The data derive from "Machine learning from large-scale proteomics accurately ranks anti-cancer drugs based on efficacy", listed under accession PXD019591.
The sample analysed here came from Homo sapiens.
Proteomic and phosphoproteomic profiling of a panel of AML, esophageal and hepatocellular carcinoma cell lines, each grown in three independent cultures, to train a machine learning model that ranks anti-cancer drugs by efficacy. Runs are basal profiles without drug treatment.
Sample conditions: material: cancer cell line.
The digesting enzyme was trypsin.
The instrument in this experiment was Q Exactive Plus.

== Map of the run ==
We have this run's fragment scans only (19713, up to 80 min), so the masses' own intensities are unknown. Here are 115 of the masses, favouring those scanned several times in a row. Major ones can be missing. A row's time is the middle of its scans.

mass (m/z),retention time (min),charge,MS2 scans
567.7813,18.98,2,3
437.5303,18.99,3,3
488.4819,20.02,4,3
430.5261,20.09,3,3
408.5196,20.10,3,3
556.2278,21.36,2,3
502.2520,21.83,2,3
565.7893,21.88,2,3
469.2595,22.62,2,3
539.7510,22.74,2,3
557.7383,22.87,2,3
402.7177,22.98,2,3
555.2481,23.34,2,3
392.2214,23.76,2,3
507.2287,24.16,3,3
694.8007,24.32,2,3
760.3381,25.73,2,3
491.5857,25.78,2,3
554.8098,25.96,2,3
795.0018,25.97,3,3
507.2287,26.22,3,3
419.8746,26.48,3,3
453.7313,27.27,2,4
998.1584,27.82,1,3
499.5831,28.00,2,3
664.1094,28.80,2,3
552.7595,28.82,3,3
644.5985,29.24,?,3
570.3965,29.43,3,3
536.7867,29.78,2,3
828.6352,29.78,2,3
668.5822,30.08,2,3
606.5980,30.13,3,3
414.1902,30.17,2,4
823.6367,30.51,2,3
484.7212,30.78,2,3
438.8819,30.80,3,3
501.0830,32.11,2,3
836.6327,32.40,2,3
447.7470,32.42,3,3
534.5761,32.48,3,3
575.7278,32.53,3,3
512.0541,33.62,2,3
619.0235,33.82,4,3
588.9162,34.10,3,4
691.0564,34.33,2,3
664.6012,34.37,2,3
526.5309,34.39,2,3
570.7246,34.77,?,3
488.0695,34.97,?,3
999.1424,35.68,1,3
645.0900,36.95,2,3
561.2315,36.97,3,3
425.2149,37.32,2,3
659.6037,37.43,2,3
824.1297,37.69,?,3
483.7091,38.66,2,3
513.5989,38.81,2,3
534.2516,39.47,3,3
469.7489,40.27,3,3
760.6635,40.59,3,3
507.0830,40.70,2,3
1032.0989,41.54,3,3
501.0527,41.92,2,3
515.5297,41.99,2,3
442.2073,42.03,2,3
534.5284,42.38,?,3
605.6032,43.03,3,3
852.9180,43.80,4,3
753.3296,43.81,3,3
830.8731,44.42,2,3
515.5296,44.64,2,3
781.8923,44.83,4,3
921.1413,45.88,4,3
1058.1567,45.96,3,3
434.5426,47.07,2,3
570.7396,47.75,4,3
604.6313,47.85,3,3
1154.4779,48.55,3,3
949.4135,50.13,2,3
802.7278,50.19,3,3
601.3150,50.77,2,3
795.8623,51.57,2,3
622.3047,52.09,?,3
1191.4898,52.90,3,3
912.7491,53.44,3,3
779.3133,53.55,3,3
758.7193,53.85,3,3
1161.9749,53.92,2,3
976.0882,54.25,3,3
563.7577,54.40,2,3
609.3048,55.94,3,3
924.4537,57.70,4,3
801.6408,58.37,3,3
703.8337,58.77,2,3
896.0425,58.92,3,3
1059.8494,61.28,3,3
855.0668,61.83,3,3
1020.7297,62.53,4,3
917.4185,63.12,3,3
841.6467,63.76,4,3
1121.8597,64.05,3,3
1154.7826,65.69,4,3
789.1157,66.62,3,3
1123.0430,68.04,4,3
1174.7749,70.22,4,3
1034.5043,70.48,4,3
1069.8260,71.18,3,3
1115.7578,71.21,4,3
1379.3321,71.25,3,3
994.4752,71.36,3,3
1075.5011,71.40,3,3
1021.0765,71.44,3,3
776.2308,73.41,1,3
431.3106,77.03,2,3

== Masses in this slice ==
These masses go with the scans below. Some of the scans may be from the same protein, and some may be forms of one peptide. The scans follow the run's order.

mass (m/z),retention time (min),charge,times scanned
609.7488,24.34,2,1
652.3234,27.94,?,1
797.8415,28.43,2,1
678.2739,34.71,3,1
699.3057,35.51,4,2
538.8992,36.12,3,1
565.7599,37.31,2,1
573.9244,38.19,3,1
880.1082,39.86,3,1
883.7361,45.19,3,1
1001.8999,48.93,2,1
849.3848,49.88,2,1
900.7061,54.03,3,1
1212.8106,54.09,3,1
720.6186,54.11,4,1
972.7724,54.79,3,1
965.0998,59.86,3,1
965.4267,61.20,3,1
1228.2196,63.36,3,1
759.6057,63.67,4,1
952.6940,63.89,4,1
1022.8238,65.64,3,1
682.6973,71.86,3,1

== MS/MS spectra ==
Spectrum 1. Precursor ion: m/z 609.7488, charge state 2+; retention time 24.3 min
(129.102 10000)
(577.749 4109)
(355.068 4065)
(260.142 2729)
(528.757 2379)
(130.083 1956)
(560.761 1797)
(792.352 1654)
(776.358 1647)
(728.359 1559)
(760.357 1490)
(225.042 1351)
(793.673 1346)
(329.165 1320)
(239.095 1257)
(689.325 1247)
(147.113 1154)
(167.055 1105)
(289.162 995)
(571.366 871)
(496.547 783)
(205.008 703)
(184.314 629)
Candidate: KMS(ph)PTGNEM(ox)K
Chance of being right: 0.90
Peak identities:
(129.102 10000) y1-H2O
(577.749 4109) precursor-CH4SO++
(355.068 4065) ?
(260.142 2729) b2
(528.757 2379) ?
(130.083 1956) ?
(560.761 1797) precursor-H3PO4++
(792.352 1654) y7
(776.358 1647) ?
(728.359 1559) y7-CH4SO
(760.357 1490) ?
(225.042 1351) ?
(793.673 1346) ?
(329.165 1320) b3-H3PO4
(239.095 1257) ?
(689.325 1247) ?
(147.113 1154) y1
(167.055 1105) ?
(289.162 995) ?
(571.366 871) ?
(496.547 783) ?
(205.008 703) ?
(184.314 629) ?

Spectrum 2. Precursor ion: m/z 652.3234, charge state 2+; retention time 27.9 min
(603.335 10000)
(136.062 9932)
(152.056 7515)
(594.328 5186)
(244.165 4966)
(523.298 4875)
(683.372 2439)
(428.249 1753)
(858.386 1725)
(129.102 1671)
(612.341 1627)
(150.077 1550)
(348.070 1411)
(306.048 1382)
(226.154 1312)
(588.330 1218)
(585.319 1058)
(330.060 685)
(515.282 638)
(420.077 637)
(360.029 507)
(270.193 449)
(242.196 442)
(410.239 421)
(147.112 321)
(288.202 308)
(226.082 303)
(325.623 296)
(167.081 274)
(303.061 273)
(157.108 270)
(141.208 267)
Candidate: RLPSS(ph)PASPSPK
Chance of being right: 0.80
Close rivals: RLPS(ph)SPASPSPK (0.20)
These differ only in where the modification sits.
Peak identities for the leading candidate:
(603.335 10000) precursor-H3PO4++
(136.062 9932) ?
(152.056 7515) ?
(594.328 5186) ?
(244.165 4966) y2
(523.298 4875) b5-H3PO4
(683.372 2439) y7
(428.249 1753) y4
(858.386 1725) b8-H2O
(129.102 1671) y1-H2O
(612.341 1627) ?
(150.077 1550) ?
(348.070 1411) ?
(306.048 1382) ?
(226.154 1312) y2-H2O
(588.330 1218) ?
(585.319 1058) ?
(330.060 685) ?
(515.282 638) y5
(420.077 637) ?
(360.029 507) ?
(270.193 449) b2
(242.196 442) a2
(410.239 421) y4-H2O
(147.112 321) y1
(288.202 308) ?
(226.082 303) ?
(325.623 296) ?
(167.081 274) ?
(303.061 273) ?
(157.108 270) ?
(141.208 267) ?

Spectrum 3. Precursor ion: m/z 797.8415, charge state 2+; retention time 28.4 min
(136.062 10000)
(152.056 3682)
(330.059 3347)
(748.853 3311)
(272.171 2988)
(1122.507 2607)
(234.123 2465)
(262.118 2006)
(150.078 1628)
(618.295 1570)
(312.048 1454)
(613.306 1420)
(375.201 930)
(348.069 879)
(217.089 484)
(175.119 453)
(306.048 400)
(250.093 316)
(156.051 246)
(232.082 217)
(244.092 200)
Candidate: NFIGNSNHGSQS(ph)PR
Chance of being right: 0.75
Close rivals: NFIGNSNHGS(ph)QSPR (0.10)
These differ only in where the modification sits.
Peak identities for the leading candidate:
(136.062 10000) ?
(152.056 3682) ?
(330.059 3347) ?
(748.853 3311) precursor-H3PO4++
(272.171 2988) y2
(1122.507 2607) y11-H3PO4
(234.123 2465) a2
(262.118 2006) b2
(150.078 1628) ?
(618.295 1570) y12-H3PO4++
(312.048 1454) ?
(613.306 1420) y6-H3PO4
(375.201 930) b3
(348.069 879) ?
(217.089 484) ?
(175.119 453) y1
(306.048 400) ?
(250.093 316) ?
(156.051 246) ?
(232.082 217) ?
(244.092 200) ?

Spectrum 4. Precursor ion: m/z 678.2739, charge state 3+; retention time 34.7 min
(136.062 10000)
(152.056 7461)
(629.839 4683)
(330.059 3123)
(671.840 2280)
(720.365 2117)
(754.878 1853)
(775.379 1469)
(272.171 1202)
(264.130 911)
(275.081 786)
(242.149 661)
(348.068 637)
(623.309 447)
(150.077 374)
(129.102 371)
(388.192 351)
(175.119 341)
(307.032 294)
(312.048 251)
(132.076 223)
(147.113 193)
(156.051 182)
Candidate: NC(cam)SASTSQAS(ph)PSPC(cam)ITER
Chance of being right: 0.30
Close rivals: NC(cam)SASTSQASPS(ph)PC(cam)ITER (0.20); another sequence or form (0.50)
These differ only in where the modification sits.
Peak identities for the leading candidate:
(136.062 10000) ?
(152.056 7461) ?
(629.839 4683) ?
(330.059 3123) ?
(671.840 2280) ?
(720.365 2117) ?
(754.878 1853) ?
(775.379 1469) y6
(272.171 1202) ?
(264.130 911) ?
(275.081 786) b2
(242.149 661) ?
(348.068 637) ?
(623.309 447) ?
(150.077 374) ?
(129.102 371) ?
(388.192 351) y6++
(175.119 341) y1
(307.032 294) ?
(312.048 251) ?
(132.076 223) ?
(147.113 193) ?
(156.051 182) ?

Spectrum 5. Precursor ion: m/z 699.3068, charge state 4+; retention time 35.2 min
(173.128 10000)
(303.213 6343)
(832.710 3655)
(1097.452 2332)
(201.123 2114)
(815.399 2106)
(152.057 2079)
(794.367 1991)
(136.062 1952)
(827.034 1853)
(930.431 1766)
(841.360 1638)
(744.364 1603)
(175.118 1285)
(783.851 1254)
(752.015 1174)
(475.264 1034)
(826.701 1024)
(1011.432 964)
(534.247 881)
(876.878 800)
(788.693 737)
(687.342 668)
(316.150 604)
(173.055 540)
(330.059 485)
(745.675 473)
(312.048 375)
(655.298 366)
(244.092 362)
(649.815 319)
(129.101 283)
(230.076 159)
Candidate: SLDGAEFSRPAS(ph)VSENHDAGPDGDKR
Chance of being right: 0.30
Close rivals: SLDGAEFSRPASVS(ph)ENHDAGPDGDKR (0.30); SLDGAEFS(ph)RPASVSENHDAGPDGDKR (0.25)
These differ only in where the modification sits.
Peak identities for the leading candidate:
(173.128 10000) a2
(303.213 6343) y2
(832.710 3655) ?
(1097.452 2332) ?
(201.123 2114) b2
(815.399 2106) y8
(152.057 2079) ?
(794.367 1991) ?
(136.062 1952) ?
(827.034 1853) y23+++
(930.431 1766) y9
(841.360 1638) ?
(744.364 1603) y7
(175.118 1285) y1
(783.851 1254) ?
(752.015 1174) ?
(475.264 1034) y4
(826.701 1024) ?
(1011.432 964) ?
(534.247 881) y10++
(876.878 800) ?
(788.693 737) ?
(687.342 668) y6
(316.150 604) b3
(173.055 540) internal DG
(330.059 485) ?
(745.675 473) ?
(312.048 375) ?
(655.298 366) ?
(244.092 362) internal EN
(649.815 319) ?
(129.101 283) ?
(230.076 159) ?

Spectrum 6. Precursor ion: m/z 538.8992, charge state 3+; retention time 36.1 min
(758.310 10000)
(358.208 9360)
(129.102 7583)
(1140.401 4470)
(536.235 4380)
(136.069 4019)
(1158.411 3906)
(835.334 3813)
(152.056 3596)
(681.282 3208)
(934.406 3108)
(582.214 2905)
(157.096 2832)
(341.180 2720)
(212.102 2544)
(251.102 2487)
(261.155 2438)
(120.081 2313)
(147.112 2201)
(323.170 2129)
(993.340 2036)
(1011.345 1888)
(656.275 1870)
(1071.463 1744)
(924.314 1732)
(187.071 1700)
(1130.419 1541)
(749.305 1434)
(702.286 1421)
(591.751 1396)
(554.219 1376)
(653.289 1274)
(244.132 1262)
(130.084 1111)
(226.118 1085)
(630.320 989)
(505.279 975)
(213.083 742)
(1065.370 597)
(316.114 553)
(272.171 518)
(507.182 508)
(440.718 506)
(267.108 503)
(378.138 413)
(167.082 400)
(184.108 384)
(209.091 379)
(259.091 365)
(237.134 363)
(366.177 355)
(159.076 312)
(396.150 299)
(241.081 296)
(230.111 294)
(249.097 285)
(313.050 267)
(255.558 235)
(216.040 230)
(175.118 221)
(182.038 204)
Candidate: VGEEEHVY(ph)SFPNK
Chance of being right: 0.99
Peak identities:
(758.310 10000) y12++
(358.208 9360) y3
(129.102 7583) a2
(1140.401 4470) ?
(536.235 4380) y8++
(136.069 4019) ?
(1158.411 3906) ?
(835.334 3813) y6
(152.056 3596) ?
(681.282 3208) b6
(934.406 3108) y7
(582.214 2905) ?
(157.096 2832) b2
(341.180 2720) y3-NH3
(212.102 2544) internal PN
(251.102 2487) ?
(261.155 2438) y2
(120.081 2313) immonium F
(147.112 2201) y1
(323.170 2129) ?
(993.340 2036) ?
(1011.345 1888) ?
(656.275 1870) y10-H2O++
(1071.463 1744) y8
(924.314 1732) ?
(187.071 1700) internal GE
(1130.419 1541) ?
(749.305 1434) y12-H2O++
(702.286 1421) ?
(591.751 1396) y9-H2O++
(554.219 1376) ?
(653.289 1274) a6
(244.132 1262) y2-NH3
(130.084 1111) y1-NH3
(226.118 1085) ?
(630.320 989) ?
(505.279 975) y4
(213.083 742) ?
(1065.370 597) ?
(316.114 553) internal GEE
(272.171 518) ?
(507.182 508) ?
(440.718 506) ?
(267.108 503) internal EH
(378.138 413) internal EEH-H2O
(167.082 400) ?
(184.108 384) internal PN-CO
(209.091 379) ?
(259.091 365) internal EE
(237.134 363) internal HV
(366.177 355) internal EHV
(159.076 312) internal GE-CO
(396.150 299) internal EEH
(241.081 296) internal EE-H2O
(230.111 294) ?
(249.097 285) internal EH-H2O
(313.050 267) ?
(255.558 235) ?
(216.040 230) immonium Y(ph)
(175.118 221) ?
(182.038 204) ?

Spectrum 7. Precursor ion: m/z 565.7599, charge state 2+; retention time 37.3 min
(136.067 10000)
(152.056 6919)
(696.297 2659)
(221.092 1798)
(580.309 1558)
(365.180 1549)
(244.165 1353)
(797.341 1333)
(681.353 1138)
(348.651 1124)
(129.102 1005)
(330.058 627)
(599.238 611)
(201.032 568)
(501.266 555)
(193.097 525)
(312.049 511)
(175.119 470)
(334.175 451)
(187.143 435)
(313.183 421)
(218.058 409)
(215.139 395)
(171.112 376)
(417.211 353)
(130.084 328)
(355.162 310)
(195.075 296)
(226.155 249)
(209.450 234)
Candidate: YGITPTSS(ph)PK
Chance of being right: 0.90
Peak identities:
(136.067 10000) ?
(152.056 6919) ?
(696.297 2659) y6
(221.092 1798) b2
(580.309 1558) ?
(365.180 1549) ?
(244.165 1353) y2
(797.341 1333) y7
(681.353 1138) ?
(348.651 1124) y6++
(129.102 1005) y1-H2O
(330.058 627) ?
(599.238 611) y5
(201.032 568) ?
(501.266 555) y5-H3PO4
(193.097 525) a2
(312.049 511) ?
(175.119 470) ?
(334.175 451) b3
(187.143 435) ?
(313.183 421) y3-H3PO4
(218.058 409) ?
(215.139 395) ?
(171.112 376) ?
(417.211 353) b4-H2O
(130.084 328) y1-NH3
(355.162 310) ?
(195.075 296) ?
(226.155 249) y2-H2O
(209.450 234) ?

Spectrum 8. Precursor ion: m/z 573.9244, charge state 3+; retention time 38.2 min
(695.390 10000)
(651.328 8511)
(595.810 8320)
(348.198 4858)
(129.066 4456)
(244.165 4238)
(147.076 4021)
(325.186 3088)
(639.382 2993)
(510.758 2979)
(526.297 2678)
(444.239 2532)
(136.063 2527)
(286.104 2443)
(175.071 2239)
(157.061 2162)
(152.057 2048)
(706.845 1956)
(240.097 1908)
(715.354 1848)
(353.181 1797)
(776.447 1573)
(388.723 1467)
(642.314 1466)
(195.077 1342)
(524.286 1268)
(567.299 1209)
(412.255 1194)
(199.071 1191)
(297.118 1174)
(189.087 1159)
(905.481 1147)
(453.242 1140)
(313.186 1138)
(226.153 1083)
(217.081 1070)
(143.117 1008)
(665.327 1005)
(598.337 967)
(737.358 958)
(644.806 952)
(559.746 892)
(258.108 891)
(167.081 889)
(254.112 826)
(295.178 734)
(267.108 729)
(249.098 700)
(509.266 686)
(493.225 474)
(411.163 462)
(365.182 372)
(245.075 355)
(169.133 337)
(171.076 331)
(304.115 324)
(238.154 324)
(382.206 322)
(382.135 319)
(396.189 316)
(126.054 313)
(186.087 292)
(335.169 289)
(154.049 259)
Candidate: SSEQGLDEHINVS(ph)PK
Chance of being right: 0.99
Peak identities:
(695.390 10000) ?
(651.328 8511) ?
(595.810 8320) y11-H3PO4++
(348.198 4858) ?
(129.066 4456) ?
(244.165 4238) y2
(147.076 4021) a2
(325.186 3088) ?
(639.382 2993) y6-H3PO4
(510.758 2979) y9-H3PO4++
(526.297 2678) y5-H3PO4
(444.239 2532) ?
(136.063 2527) ?
(286.104 2443) b3-H2O
(175.071 2239) b2
(157.061 2162) b2-H2O
(152.057 2048) ?
(706.845 1956) ?
(240.097 1908) ?
(715.354 1848) ?
(353.181 1797) ?
(776.447 1573) y7-H3PO4
(388.723 1467) y7-H3PO4++
(642.314 1466) ?
(195.077 1342) ?
(524.286 1268) ?
(567.299 1209) y10-H3PO4++
(412.255 1194) y4-H3PO4
(199.071 1191) ?
(297.118 1174) ?
(189.087 1159) ?
(905.481 1147) y8-H3PO4
(453.242 1140) y8-H3PO4++
(313.186 1138) y3-H3PO4
(226.153 1083) y2-H2O
(217.081 1070) ?
(143.117 1008) ?
(665.327 1005) ?
(598.337 967) ?
(737.358 958) y6
(644.806 952) ?
(559.746 892) y9++
(258.108 891) ?
(167.081 889) ?
(254.112 826) ?
(295.178 734) ?
(267.108 729) ?
(249.098 700) ?
(509.266 686) ?
(493.225 474) y8-H2O++
(411.163 462) y3
(365.182 372) ?
(245.075 355) ?
(169.133 337) ?
(171.076 331) ?
(304.115 324) b3
(238.154 324) ?
(382.206 322) ?
(382.135 319) internal DEH
(396.189 316) ?
(126.054 313) ?
(186.087 292) ?
(335.169 289) ?
(154.049 259) ?

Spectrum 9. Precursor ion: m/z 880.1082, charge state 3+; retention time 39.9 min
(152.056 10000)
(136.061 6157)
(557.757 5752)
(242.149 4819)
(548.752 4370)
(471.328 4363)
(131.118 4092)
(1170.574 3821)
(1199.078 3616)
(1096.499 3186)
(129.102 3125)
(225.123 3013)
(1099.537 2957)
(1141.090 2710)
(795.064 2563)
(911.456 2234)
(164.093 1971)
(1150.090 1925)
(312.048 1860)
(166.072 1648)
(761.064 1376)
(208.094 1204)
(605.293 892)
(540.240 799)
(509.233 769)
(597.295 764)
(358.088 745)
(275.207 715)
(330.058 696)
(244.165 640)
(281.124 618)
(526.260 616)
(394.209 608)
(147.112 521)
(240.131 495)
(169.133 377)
Candidate: LQPGGSLNANTSNTIASTSATT(ph)PVKK
Chance of being right: 0.60
Close rivals: LQPGGSLNANTSNTIASTS(ph)ATTPVKK (0.15); LQPGGSLNANTSNTIASTSAT(ph)TPVKK (0.15)
These differ only in where the modification sits.
Peak identities for the leading candidate:
(152.056 10000) ?
(136.061 6157) ?
(557.757 5752) ?
(242.149 4819) b2
(548.752 4370) ?
(471.328 4363) y4
(131.118 4092) ?
(1170.574 3821) y11
(1199.078 3616) y24++
(1096.499 3186) ?
(129.102 3125) y1-H2O
(225.123 3013) b2-NH3
(1099.537 2957) y10
(1141.090 2710) ?
(795.064 2563) ?
(911.456 2234) y8
(164.093 1971) ?
(1150.090 1925) y24-H3PO4++
(312.048 1860) ?
(166.072 1648) ?
(761.064 1376) ?
(208.094 1204) ?
(605.293 892) ?
(540.240 799) ?
(509.233 769) ?
(597.295 764) ?
(358.088 745) ?
(275.207 715) y2
(330.058 696) ?
(244.165 640) ?
(281.124 618) ?
(526.260 616) internal PGGSLN
(394.209 608) ?
(147.112 521) y1
(240.131 495) ?
(169.133 377) ?

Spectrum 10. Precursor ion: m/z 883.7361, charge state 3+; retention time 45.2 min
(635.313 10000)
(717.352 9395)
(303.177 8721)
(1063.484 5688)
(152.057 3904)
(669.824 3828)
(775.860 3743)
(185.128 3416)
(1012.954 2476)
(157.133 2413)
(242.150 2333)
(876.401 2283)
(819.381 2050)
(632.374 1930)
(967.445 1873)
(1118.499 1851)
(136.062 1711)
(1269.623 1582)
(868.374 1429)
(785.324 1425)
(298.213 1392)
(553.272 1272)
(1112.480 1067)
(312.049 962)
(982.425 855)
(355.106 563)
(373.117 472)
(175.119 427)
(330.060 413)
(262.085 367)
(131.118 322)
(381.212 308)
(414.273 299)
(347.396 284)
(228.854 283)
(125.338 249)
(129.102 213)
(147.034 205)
Candidate: ALIQTC(cam)LNSPDS(ph)PPRSDPTTDQR
Chance of being right: 0.99
Peak identities:
(635.313 10000) y11++
(717.352 9395) y6
(303.177 8721) y2
(1063.484 5688) y19-H3PO4++
(152.057 3904) ?
(669.824 3828) y12-H3PO4++
(775.860 3743) y14-H3PO4++
(185.128 3416) b2
(1012.954 2476) y18-H3PO4++
(157.133 2413) a2
(242.150 2333) internal IQ
(876.401 2283) y16-H3PO4++
(819.381 2050) y15-H3PO4++
(632.374 1930) ?
(967.445 1873) ?
(1118.499 1851) ?
(136.062 1711) ?
(1269.623 1582) y11
(868.374 1429) y15++
(785.324 1425) ?
(298.213 1392) b3
(553.272 1272) internal PPRSD
(1112.480 1067) y19++
(312.049 962) ?
(982.425 855) ?
(355.106 563) ?
(373.117 472) ?
(175.119 427) y1
(330.060 413) ?
(262.085 367) internal TC(cam)
(131.118 322) ?
(381.212 308) ?
(414.273 299) ?
(347.396 284) ?
(228.854 283) ?
(125.338 249) ?
(129.102 213) ?
(147.034 205) ?

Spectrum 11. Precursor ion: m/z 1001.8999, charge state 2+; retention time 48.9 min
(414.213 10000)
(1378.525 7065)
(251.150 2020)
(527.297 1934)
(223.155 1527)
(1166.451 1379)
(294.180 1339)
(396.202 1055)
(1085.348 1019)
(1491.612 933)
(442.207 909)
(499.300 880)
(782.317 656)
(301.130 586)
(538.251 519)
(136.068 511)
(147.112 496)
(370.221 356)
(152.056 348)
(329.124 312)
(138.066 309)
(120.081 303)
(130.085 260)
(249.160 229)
Candidate: IYHLPDAES(ph)DEDEDFK
Chance of being right: 0.90
Peak identities:
(414.213 10000) b3
(1378.525 7065) y12-H3PO4
(251.150 2020) internal HL
(527.297 1934) b4
(223.155 1527) internal HL-CO
(1166.451 1379) y10-H3PO4
(294.180 1339) y2
(396.202 1055) b3-H2O
(1085.348 1019) ?
(1491.612 933) y13-H3PO4
(442.207 909) ?
(499.300 880) a4
(782.317 656) y6
(301.130 586) internal YH
(538.251 519) y4
(136.068 511) ?
(147.112 496) y1
(370.221 356) ?
(152.056 348) ?
(329.124 312) ?
(138.066 309) ?
(120.081 303) immonium F
(130.085 260) y1-NH3
(249.160 229) a2

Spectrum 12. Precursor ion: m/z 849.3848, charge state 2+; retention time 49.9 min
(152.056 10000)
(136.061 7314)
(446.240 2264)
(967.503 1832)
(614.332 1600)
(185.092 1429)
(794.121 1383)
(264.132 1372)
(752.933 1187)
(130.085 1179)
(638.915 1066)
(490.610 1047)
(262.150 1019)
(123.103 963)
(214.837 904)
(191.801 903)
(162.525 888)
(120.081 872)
Candidate: SLSFS(ph)EPQQPAPAMK
Chance of being right: 0.25
Close rivals: S(ph)LSFSEPQQPAPAMK (0.20); SLS(ph)FSEPQQPAPAMK (0.10); another sequence or form (0.45)
These differ only in where the modification sits.
Peak identities for the leading candidate:
(152.056 10000) ?
(136.061 7314) ?
(446.240 2264) y4
(967.503 1832) y9
(614.332 1600) y6
(185.092 1429) ?
(794.121 1383) ?
(264.132 1372) ?
(752.933 1187) ?
(130.085 1179) y1-NH3
(638.915 1066) ?
(490.610 1047) ?
(262.150 1019) ?
(123.103 963) ?
(214.837 904) ?
(191.801 903) ?
(162.525 888) ?
(120.081 872) immonium F

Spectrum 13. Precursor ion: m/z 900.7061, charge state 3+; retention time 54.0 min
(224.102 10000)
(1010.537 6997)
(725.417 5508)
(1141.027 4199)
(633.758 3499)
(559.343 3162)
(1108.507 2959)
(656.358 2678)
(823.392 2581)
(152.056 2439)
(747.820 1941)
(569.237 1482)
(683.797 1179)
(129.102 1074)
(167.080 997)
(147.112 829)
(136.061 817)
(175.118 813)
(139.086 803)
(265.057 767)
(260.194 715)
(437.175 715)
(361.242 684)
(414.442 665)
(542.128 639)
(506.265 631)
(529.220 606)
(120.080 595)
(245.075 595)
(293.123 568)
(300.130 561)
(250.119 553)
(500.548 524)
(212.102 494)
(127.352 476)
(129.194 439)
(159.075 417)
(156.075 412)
Candidate: S(ph)PGSGSQSSGWHEVEPGMPS(ph)PTTLK
Chance of being right: 0.85
Close rivals: another sequence or form (0.15)
Peak identities:
(224.102 10000) b3-H3PO4
(1010.537 6997) y10-H3PO4
(725.417 5508) y7-H3PO4
(1141.027 4199) y22-H3PO4++
(633.758 3499) b13-H3PO4++
(559.343 3162) y5
(1108.507 2959) y10
(656.358 2678) ?
(823.392 2581) y7
(152.056 2439) ?
(747.820 1941) b15-H3PO4++
(569.237 1482) b12-H3PO4++
(683.797 1179) ?
(129.102 1074) y1-H2O
(167.080 997) b2-H3PO4
(147.112 829) y1
(136.061 817) ?
(175.118 813) ?
(139.086 803) ?
(265.057 767) b2
(260.194 715) y2
(437.175 715) ?
(361.242 684) y3
(414.442 665) ?
(542.128 639) ?
(506.265 631) ?
(529.220 606) ?
(120.080 595) ?
(245.075 595) ?
(293.123 568) ?
(300.130 561) ?
(250.119 553) ?
(500.548 524) ?
(212.102 494) ?
(127.352 476) ?
(129.194 439) ?
(159.075 417) ?
(156.075 412) ?

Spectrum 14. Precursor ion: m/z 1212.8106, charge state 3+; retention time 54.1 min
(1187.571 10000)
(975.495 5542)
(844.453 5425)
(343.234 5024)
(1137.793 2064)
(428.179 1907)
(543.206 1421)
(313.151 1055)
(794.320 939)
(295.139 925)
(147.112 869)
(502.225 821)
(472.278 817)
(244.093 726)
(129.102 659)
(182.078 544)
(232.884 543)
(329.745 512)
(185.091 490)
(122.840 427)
Candidate: GAPSQDDESGGIEDS(ph)PDRGAC(cam)ST(ph)PDMPQFEPVK
Chance of being right: 0.20
Close rivals: GAPSQDDESGGIEDS(ph)PDRGAC(cam)S(ph)TPDMPQFEPVK (0.10); GAPSQDDES(ph)GGIEDS(ph)PDRGAC(cam)STPDMPQFEPVK (0.10); GAPSQDDES(ph)GGIEDSPDRGAC(cam)ST(ph)PDMPQFEPVK (0.05); another sequence or form (0.55)
These differ only in where the modification sits.
Peak identities for the leading candidate:
(1187.571 10000) y10
(975.495 5542) y8
(844.453 5425) y7
(343.234 5024) y3
(1137.793 2064) ?
(428.179 1907) internal PSQD
(543.206 1421) internal PSQDD
(313.151 1055) b4
(794.320 939) ?
(295.139 925) b4-H2O
(147.112 869) y1
(502.225 821) ?
(472.278 817) y4
(244.093 726) internal QD
(129.102 659) y1-H2O
(182.078 544) ?
(232.884 543) ?
(329.745 512) ?
(185.091 490) internal PS
(122.840 427) ?

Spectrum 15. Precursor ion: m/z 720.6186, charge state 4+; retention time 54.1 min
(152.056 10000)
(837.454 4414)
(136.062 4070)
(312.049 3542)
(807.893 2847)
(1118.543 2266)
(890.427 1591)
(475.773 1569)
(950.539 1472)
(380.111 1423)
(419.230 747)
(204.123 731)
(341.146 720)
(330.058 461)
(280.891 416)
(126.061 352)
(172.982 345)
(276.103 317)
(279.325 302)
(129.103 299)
Candidate: RPQELVNLLSDPDQGVEVTGHFETAK
Chance of being right: 0.60
Close rivals: another sequence or form (0.40)
Peak identities:
(152.056 10000) ?
(837.454 4414) b7
(136.062 4070) ?
(312.049 3542) ?
(807.893 2847) y15++
(1118.543 2266) y10
(890.427 1591) y8
(475.773 1569) b8++
(950.539 1472) b8
(380.111 1423) ?
(419.230 747) b7++
(204.123 731) ?
(341.146 720) internal PDQ
(330.058 461) ?
(280.891 416) ?
(126.061 352) ?
(172.982 345) ?
(276.103 317) ?
(279.325 302) ?
(129.103 299) y1-H2O

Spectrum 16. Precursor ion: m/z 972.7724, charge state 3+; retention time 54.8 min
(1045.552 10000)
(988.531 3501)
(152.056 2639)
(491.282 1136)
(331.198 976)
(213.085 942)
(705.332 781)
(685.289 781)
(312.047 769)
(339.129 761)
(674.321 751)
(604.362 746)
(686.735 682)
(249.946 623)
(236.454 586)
Candidate: AHC(cam)GDPVSLAAAGDGS(ph)PDIGPTGELSGSLK
Chance of being right: 0.45
Close rivals: AHC(cam)GDPVS(ph)LAAAGDGSPDIGPTGELSGSLK (0.15); another sequence or form (0.40)
These differ only in where the modification sits.
Peak identities for the leading candidate:
(1045.552 10000) y11
(988.531 3501) y10
(152.056 2639) ?
(491.282 1136) y5
(331.198 976) ?
(213.085 942) internal DP
(705.332 781) ?
(685.289 781) ?
(312.047 769) ?
(339.129 761) ?
(674.321 751) ?
(604.362 746) y6
(686.735 682) ?
(249.946 623) ?
(236.454 586) ?

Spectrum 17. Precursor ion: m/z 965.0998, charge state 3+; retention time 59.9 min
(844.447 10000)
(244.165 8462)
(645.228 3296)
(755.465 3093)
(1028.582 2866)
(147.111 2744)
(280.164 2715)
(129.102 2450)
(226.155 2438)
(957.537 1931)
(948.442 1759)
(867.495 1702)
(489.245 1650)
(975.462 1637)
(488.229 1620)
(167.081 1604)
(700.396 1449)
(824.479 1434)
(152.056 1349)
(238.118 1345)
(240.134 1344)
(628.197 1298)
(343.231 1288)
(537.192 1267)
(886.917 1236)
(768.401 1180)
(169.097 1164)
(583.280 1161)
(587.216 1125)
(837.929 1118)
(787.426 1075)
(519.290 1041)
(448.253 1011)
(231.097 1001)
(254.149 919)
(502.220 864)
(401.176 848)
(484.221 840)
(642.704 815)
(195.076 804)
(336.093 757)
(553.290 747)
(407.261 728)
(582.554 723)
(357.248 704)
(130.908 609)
Candidate: TENGTC(cam)PS(ph)PPQPLS(ph)PAAALGSGSAAAVPK
Chance of being right: 0.50
Close rivals: TENGT(ph)C(cam)PSPPQPLS(ph)PAAALGSGSAAAVPK (0.25); TENGT(ph)C(cam)PS(ph)PPQPLSPAAALGSGSAAAVPK (0.10); another sequence or form (0.15)
These differ only in where the modification sits.
Peak identities for the leading candidate:
(844.447 10000) y10
(244.165 8462) y2
(645.228 3296) b6-H2O
(755.465 3093) ?
(1028.582 2866) y12
(147.111 2744) y1
(280.164 2715) ?
(129.102 2450) y1-H2O
(226.155 2438) y2-H2O
(957.537 1931) y11
(948.442 1759) ?
(867.495 1702) ?
(489.245 1650) ?
(975.462 1637) ?
(488.229 1620) ?
(167.081 1604) ?
(700.396 1449) y8
(824.479 1434) ?
(152.056 1349) ?
(238.118 1345) ?
(240.134 1344) internal PAA
(628.197 1298) ?
(343.231 1288) y3
(537.192 1267) ?
(886.917 1236) ?
(768.401 1180) ?
(169.097 1164) internal PA
(583.280 1161) ?
(587.216 1125) internal PS(ph)PPQ
(837.929 1118) ?
(787.426 1075) y9
(519.290 1041) ?
(448.253 1011) ?
(231.097 1001) b2
(254.149 919) ?
(502.220 864) ?
(401.176 848) ?
(484.221 840) ?
(642.704 815) ?
(195.076 804) ?
(336.093 757) internal S(ph)PA
(553.290 747) ?
(407.261 728) ?
(582.554 723) ?
(357.248 704) ?
(130.908 609) ?

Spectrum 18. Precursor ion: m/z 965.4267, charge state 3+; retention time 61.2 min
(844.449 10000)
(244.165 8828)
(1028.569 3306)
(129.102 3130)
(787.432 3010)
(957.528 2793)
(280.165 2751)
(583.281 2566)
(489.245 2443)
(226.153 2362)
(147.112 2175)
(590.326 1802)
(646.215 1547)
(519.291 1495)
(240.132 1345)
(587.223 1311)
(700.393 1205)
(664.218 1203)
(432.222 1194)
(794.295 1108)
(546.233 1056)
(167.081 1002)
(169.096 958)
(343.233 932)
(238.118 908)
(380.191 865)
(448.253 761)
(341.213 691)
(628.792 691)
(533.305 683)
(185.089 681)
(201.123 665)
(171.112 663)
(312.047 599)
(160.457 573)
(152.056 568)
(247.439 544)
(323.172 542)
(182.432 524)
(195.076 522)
Candidate: T(ph)EN(deam)GT(ph)C(cam)PSPPQPLSPAAALGSGSAAAVPK
Chance of being right: 0.60
Close rivals: TENGTC(cam)PS(ph)PPQPLS(ph)PAAALGSGSAAAVPK picked at isotope +1 (0.20); another sequence or form (0.20)
Peak identities for the leading candidate:
(844.449 10000) y10
(244.165 8828) y2
(1028.569 3306) y12
(129.102 3130) y1-H2O
(787.432 3010) y9
(957.528 2793) y11
(280.165 2751) ?
(583.281 2566) ?
(489.245 2443) ?
(226.153 2362) y2-H2O
(147.112 2175) y1
(590.326 1802) ?
(646.215 1547) ?
(519.291 1495) ?
(240.132 1345) internal PAA
(587.223 1311) ?
(700.393 1205) y8
(664.218 1203) ?
(432.222 1194) ?
(794.295 1108) ?
(546.233 1056) ?
(167.081 1002) ?
(169.096 958) internal PA
(343.233 932) y3
(238.118 908) ?
(380.191 865) ?
(448.253 761) ?
(341.213 691) ?
(628.792 691) ?
(533.305 683) internal PPQPL
(185.089 681) ?
(201.123 665) internal LS
(171.112 663) internal LG
(312.047 599) ?
(160.457 573) ?
(152.056 568) ?
(247.439 544) ?
(323.172 542) internal PPQ
(182.432 524) ?
(195.076 522) ?

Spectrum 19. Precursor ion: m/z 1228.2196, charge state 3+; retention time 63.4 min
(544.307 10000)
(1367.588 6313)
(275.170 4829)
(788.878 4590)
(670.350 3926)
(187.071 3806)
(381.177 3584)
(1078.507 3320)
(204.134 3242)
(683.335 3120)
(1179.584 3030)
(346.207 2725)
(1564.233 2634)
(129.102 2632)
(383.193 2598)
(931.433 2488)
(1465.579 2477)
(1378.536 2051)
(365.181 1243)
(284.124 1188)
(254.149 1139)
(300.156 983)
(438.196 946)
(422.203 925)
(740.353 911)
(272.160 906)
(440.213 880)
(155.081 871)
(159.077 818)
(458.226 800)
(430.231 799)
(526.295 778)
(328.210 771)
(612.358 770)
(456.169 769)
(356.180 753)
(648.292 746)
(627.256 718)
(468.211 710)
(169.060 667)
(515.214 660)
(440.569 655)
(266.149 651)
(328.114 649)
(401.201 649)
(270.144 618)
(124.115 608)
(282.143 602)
Candidate: EGITGPPADSSKPIGPDDAIDALSSDFTC(cam)GS(ph)PTAAGK
Chance of being right: 0.90
Peak identities:
(544.307 10000) y6
(1367.588 6313) y14-H3PO4
(275.170 4829) y3
(788.878 4590) ?
(670.350 3926) y8-H3PO4
(187.071 3806) b2
(381.177 3584) internal PPAD
(1078.507 3320) y11-H3PO4
(204.134 3242) y2
(683.335 3120) ?
(1179.584 3030) ?
(346.207 2725) y4
(1564.233 2634) y32-H3PO4++
(129.102 2632) y1-H2O
(383.193 2598) b4-H2O
(931.433 2488) y10-H3PO4
(1465.579 2477) y14
(1378.536 2051) y13
(365.181 1243) ?
(284.124 1188) internal PAD
(254.149 1139) ?
(300.156 983) b3
(438.196 946) ?
(422.203 925) ?
(740.353 911) ?
(272.160 906) a3
(440.213 880) b5-H2O
(155.081 871) internal GP
(159.077 818) a2
(458.226 800) b5
(430.231 799) y5-NH3
(526.295 778) y6-H2O
(328.210 771) ?
(612.358 770) ?
(456.169 769) y9-NH3++
(356.180 753) ?
(648.292 746) ?
(627.256 718) ?
(468.211 710) internal PPADS
(169.060 667) b2-H2O
(515.214 660) y10++
(440.569 655) ?
(266.149 651) internal PPA
(328.114 649) internal PDD
(401.201 649) b4
(270.144 618) internal PTA
(124.115 608) ?
(282.143 602) b3-H2O

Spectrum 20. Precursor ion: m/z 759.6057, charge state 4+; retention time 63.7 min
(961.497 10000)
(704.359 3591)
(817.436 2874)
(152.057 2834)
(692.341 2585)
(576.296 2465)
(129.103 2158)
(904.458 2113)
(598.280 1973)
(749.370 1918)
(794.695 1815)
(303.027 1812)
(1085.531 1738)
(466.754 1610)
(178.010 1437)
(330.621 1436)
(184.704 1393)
Candidate: TGSSS(ph)PPGGPPKPGSQLDSM(ox)LGSLQSDLNK
Chance of being right: 0.30
Close rivals: TGSSSPPGGPPKPGSQLDS(ph)M(ox)LGSLQSDLNK (0.05); TGSSSPPGGPPKPGS(ph)QLDSM(ox)LGSLQSDLNK (0.05); TGS(ph)SSPPGGPPKPGSQLDSM(ox)LGSLQSDLNK (0.05); another sequence or form (0.55)
These differ only in where the modification sits.
Peak identities for the leading candidate:
(961.497 10000) y9
(704.359 3591) y6
(817.436 2874) y7
(152.057 2834) ?
(692.341 2585) ?
(576.296 2465) y5
(129.103 2158) y1-H2O
(904.458 2113) y8
(598.280 1973) internal PGSQLD
(749.370 1918) ?
(794.695 1815) ?
(303.027 1812) ?
(1085.531 1738) ?
(466.754 1610) ?
(178.010 1437) ?
(330.621 1436) ?
(184.704 1393) ?

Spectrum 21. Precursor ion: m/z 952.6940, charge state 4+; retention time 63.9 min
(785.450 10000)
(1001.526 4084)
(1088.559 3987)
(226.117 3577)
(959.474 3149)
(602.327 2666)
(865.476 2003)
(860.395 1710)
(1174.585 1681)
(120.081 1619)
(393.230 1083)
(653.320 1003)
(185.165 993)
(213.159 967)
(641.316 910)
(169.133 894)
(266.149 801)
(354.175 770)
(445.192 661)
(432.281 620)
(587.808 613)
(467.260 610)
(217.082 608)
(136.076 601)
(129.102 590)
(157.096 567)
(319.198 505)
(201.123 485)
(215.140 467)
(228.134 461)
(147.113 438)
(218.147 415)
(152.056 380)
Candidate: LVSPPASAAASS(ph)PSSS(ph)PSPQPVSELDLSSEPQQLTAK
Chance of being right: 0.15
Close rivals: LVSPPASAAASS(ph)PSSSPS(ph)PQPVSELDLSSEPQQLTAK (0.15); LVSPPASAAASSPSSS(ph)PS(ph)PQPVSELDLSSEPQQLTAK (0.10); another sequence or form (0.60)
These differ only in where the modification sits.
Peak identities for the leading candidate:
(785.450 10000) y7
(1001.526 4084) y9
(1088.559 3987) y10
(226.117 3577) internal PQ
(959.474 3149) ?
(602.327 2666) ?
(865.476 2003) b10
(860.395 1710) ?
(1174.585 1681) ?
(120.081 1619) ?
(393.230 1083) y7++
(653.320 1003) ?
(185.165 993) a2
(213.159 967) b2
(641.316 910) internal PVSELD
(169.133 894) ?
(266.149 801) internal PPA
(354.175 770) internal PQQ
(445.192 661) internal SELD
(432.281 620) y4
(587.808 613) ?
(467.260 610) internal PQQL
(217.082 608) internal SE
(136.076 601) ?
(129.102 590) y1-H2O
(157.096 567) ?
(319.198 505) y3
(201.123 485) y2-NH3
(215.140 467) internal LT
(228.134 461) ?
(147.113 438) y1
(218.147 415) y2
(152.056 380) ?

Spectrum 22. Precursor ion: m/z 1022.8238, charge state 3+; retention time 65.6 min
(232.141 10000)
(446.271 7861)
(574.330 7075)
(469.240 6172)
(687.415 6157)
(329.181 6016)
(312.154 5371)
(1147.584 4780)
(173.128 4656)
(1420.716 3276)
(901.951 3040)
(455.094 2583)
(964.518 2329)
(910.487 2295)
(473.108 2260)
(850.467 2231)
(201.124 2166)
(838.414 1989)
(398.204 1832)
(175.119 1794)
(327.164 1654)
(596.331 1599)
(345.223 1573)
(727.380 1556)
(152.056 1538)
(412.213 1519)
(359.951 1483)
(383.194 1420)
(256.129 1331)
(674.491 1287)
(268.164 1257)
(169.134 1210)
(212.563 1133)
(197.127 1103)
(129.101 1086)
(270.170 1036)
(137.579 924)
Candidate: TVQPVAMGPDGLPVDASSVS(ph)NNYIQTLGR
Chance of being right: 0.98
Peak identities:
(232.141 10000) y2
(446.271 7861) y4
(574.330 7075) y5
(469.240 6172) ?
(687.415 6157) y6
(329.181 6016) b3
(312.154 5371) b3-NH3
(1147.584 4780) y10-H3PO4
(173.128 4656) a2
(1420.716 3276) y13-H3PO4
(901.951 3040) y17-H3PO4++
(455.094 2583) ?
(964.518 2329) y8
(910.487 2295) ?
(473.108 2260) ?
(850.467 2231) y7
(201.124 2166) b2
(838.414 1989) ?
(398.204 1832) ?
(175.119 1794) y1
(327.164 1654) ?
(596.331 1599) b6
(345.223 1573) y3
(727.380 1556) b7
(152.056 1538) ?
(412.213 1519) ?
(359.951 1483) ?
(383.194 1420) internal PDGL
(256.129 1331) ?
(674.491 1287) ?
(268.164 1257) internal PVA
(169.134 1210) internal PV-CO
(212.563 1133) ?
(197.127 1103) internal PV
(129.101 1086) ?
(270.170 1036) ?
(137.579 924) ?

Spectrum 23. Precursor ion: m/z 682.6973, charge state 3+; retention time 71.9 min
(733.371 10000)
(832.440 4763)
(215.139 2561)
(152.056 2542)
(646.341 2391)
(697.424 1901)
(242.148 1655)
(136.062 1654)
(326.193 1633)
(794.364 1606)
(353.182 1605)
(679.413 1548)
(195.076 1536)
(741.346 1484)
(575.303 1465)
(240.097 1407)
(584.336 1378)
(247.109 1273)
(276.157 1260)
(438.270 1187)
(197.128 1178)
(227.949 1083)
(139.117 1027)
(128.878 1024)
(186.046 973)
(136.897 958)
Candidate: LTIQQLLEQM(ox)VSALDAEK
Chance of being right: 0.90
Peak identities:
(733.371 10000) y7
(832.440 4763) y8
(215.139 2561) b2
(152.056 2542) ?
(646.341 2391) y6
(697.424 1901) b6
(242.148 1655) internal IQ
(136.062 1654) ?
(326.193 1633) ?
(794.364 1606) ?
(353.182 1605) ?
(679.413 1548) b6-H2O
(195.076 1536) ?
(741.346 1484) ?
(575.303 1465) y5
(240.097 1407) ?
(584.336 1378) b5
(247.109 1273) internal M(ox)V
(276.157 1260) y2
(438.270 1187) b4-H2O
(197.128 1178) b2-H2O
(227.949 1083) ?
(139.117 1027) ?
(128.878 1024) ?
(186.046 973) ?
(136.897 958) ?

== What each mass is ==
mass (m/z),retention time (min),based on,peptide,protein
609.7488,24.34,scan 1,KMS(ph)PTGNEM(ox)K,SCEL
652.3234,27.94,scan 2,RLPSS(ph)PASPSPK (site uncertain),EPB41L1
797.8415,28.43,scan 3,NFIGNSNHGSQS(ph)PR (site uncertain),MECOM
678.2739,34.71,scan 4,NC(cam)SASTSQAS(ph)PSPC(cam)ITER (only a guess),"a variant or close relative of ARL6IP4, if the peptide is right"
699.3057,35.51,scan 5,SLDGAEFSRPAS(ph)VSENHDAGPDGDKR (site uncertain),EPB41L1
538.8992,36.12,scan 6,VGEEEHVY(ph)SFPNK,PXN
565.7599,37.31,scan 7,YGITPTSS(ph)PK,MICALL1
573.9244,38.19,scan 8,SSEQGLDEHINVS(ph)PK,SCEL
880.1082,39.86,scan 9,LQPGGSLNANTSNTIASTSATT(ph)PVKK (site uncertain),SCEL
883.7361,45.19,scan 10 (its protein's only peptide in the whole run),ALIQTC(cam)LNSPDS(ph)PPRSDPTTDQR,SRF (rests on one peptide)
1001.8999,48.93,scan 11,IYHLPDAES(ph)DEDEDFK,SEPTIN2
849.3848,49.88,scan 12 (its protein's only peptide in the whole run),SLSFS(ph)EPQQPAPAMK (only a guess),"ZNF395, if the peptide is right (rests on one peptide)"
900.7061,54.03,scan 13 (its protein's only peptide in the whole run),S(ph)PGSGSQSSGWHEVEPGMPS(ph)PTTLK,NFIA (rests on one peptide)
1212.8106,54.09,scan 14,GAPSQDDESGGIEDS(ph)PDRGAC(cam)ST(ph)PDMPQFEPVK (only a guess),"EPB41L1, if the peptide is right"
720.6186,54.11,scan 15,RPQELVNLLSDPDQGVEVTGHFETAK (uncertain),"ITIH4 of Bos taurus, a contaminant, if the peptide is right"
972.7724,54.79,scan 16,AHC(cam)GDPVSLAAAGDGS(ph)PDIGPTGELSGSLK (only a guess),"FGD3, if the peptide is right"
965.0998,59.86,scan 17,TENGTC(cam)PS(ph)PPQPLS(ph)PAAALGSGSAAAVPK (site uncertain),FOXC1
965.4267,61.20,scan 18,T(ph)EN(deam)GT(ph)C(cam)PSPPQPLSPAAALGSGSAAAVPK (uncertain),"FOXC1, if the peptide is right"
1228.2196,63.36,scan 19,EGITGPPADSSKPIGPDDAIDALSSDFTC(cam)GS(ph)PTAAGK,CAST
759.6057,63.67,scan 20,TGSSS(ph)PPGGPPKPGSQLDSM(ox)LGSLQSDLNK (only a guess),"PXN, if the peptide is right"
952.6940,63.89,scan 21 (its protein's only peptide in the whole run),LVSPPASAAASS(ph)PSSS(ph)PSPQPVSELDLSSEPQQLTAK (only a guess),"LSM14B (or a close relative), if the peptide is right (rests on one peptide)"
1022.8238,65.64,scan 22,TVQPVAMGPDGLPVDASSVS(ph)NNYIQTLGR,CTNND1
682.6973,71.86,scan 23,LTIQQLLEQM(ox)VSALDAEK,"ITIH4 of Bos taurus, a contaminant"

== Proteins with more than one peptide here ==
- Scans 1, 8 and 9: 3 peptides of Sciellin (SCEL, O95171). These scans cover residues 8-17, 133-158 and 463-477 of its 688 residues.
- Scans 2 and 5: 2 peptides of Band 4.1-like protein 1 (EPB41L1, Q9H4G0). These scans cover residues 430-455 and 537-548 of its 881 residues. Scan 14 may belong here too.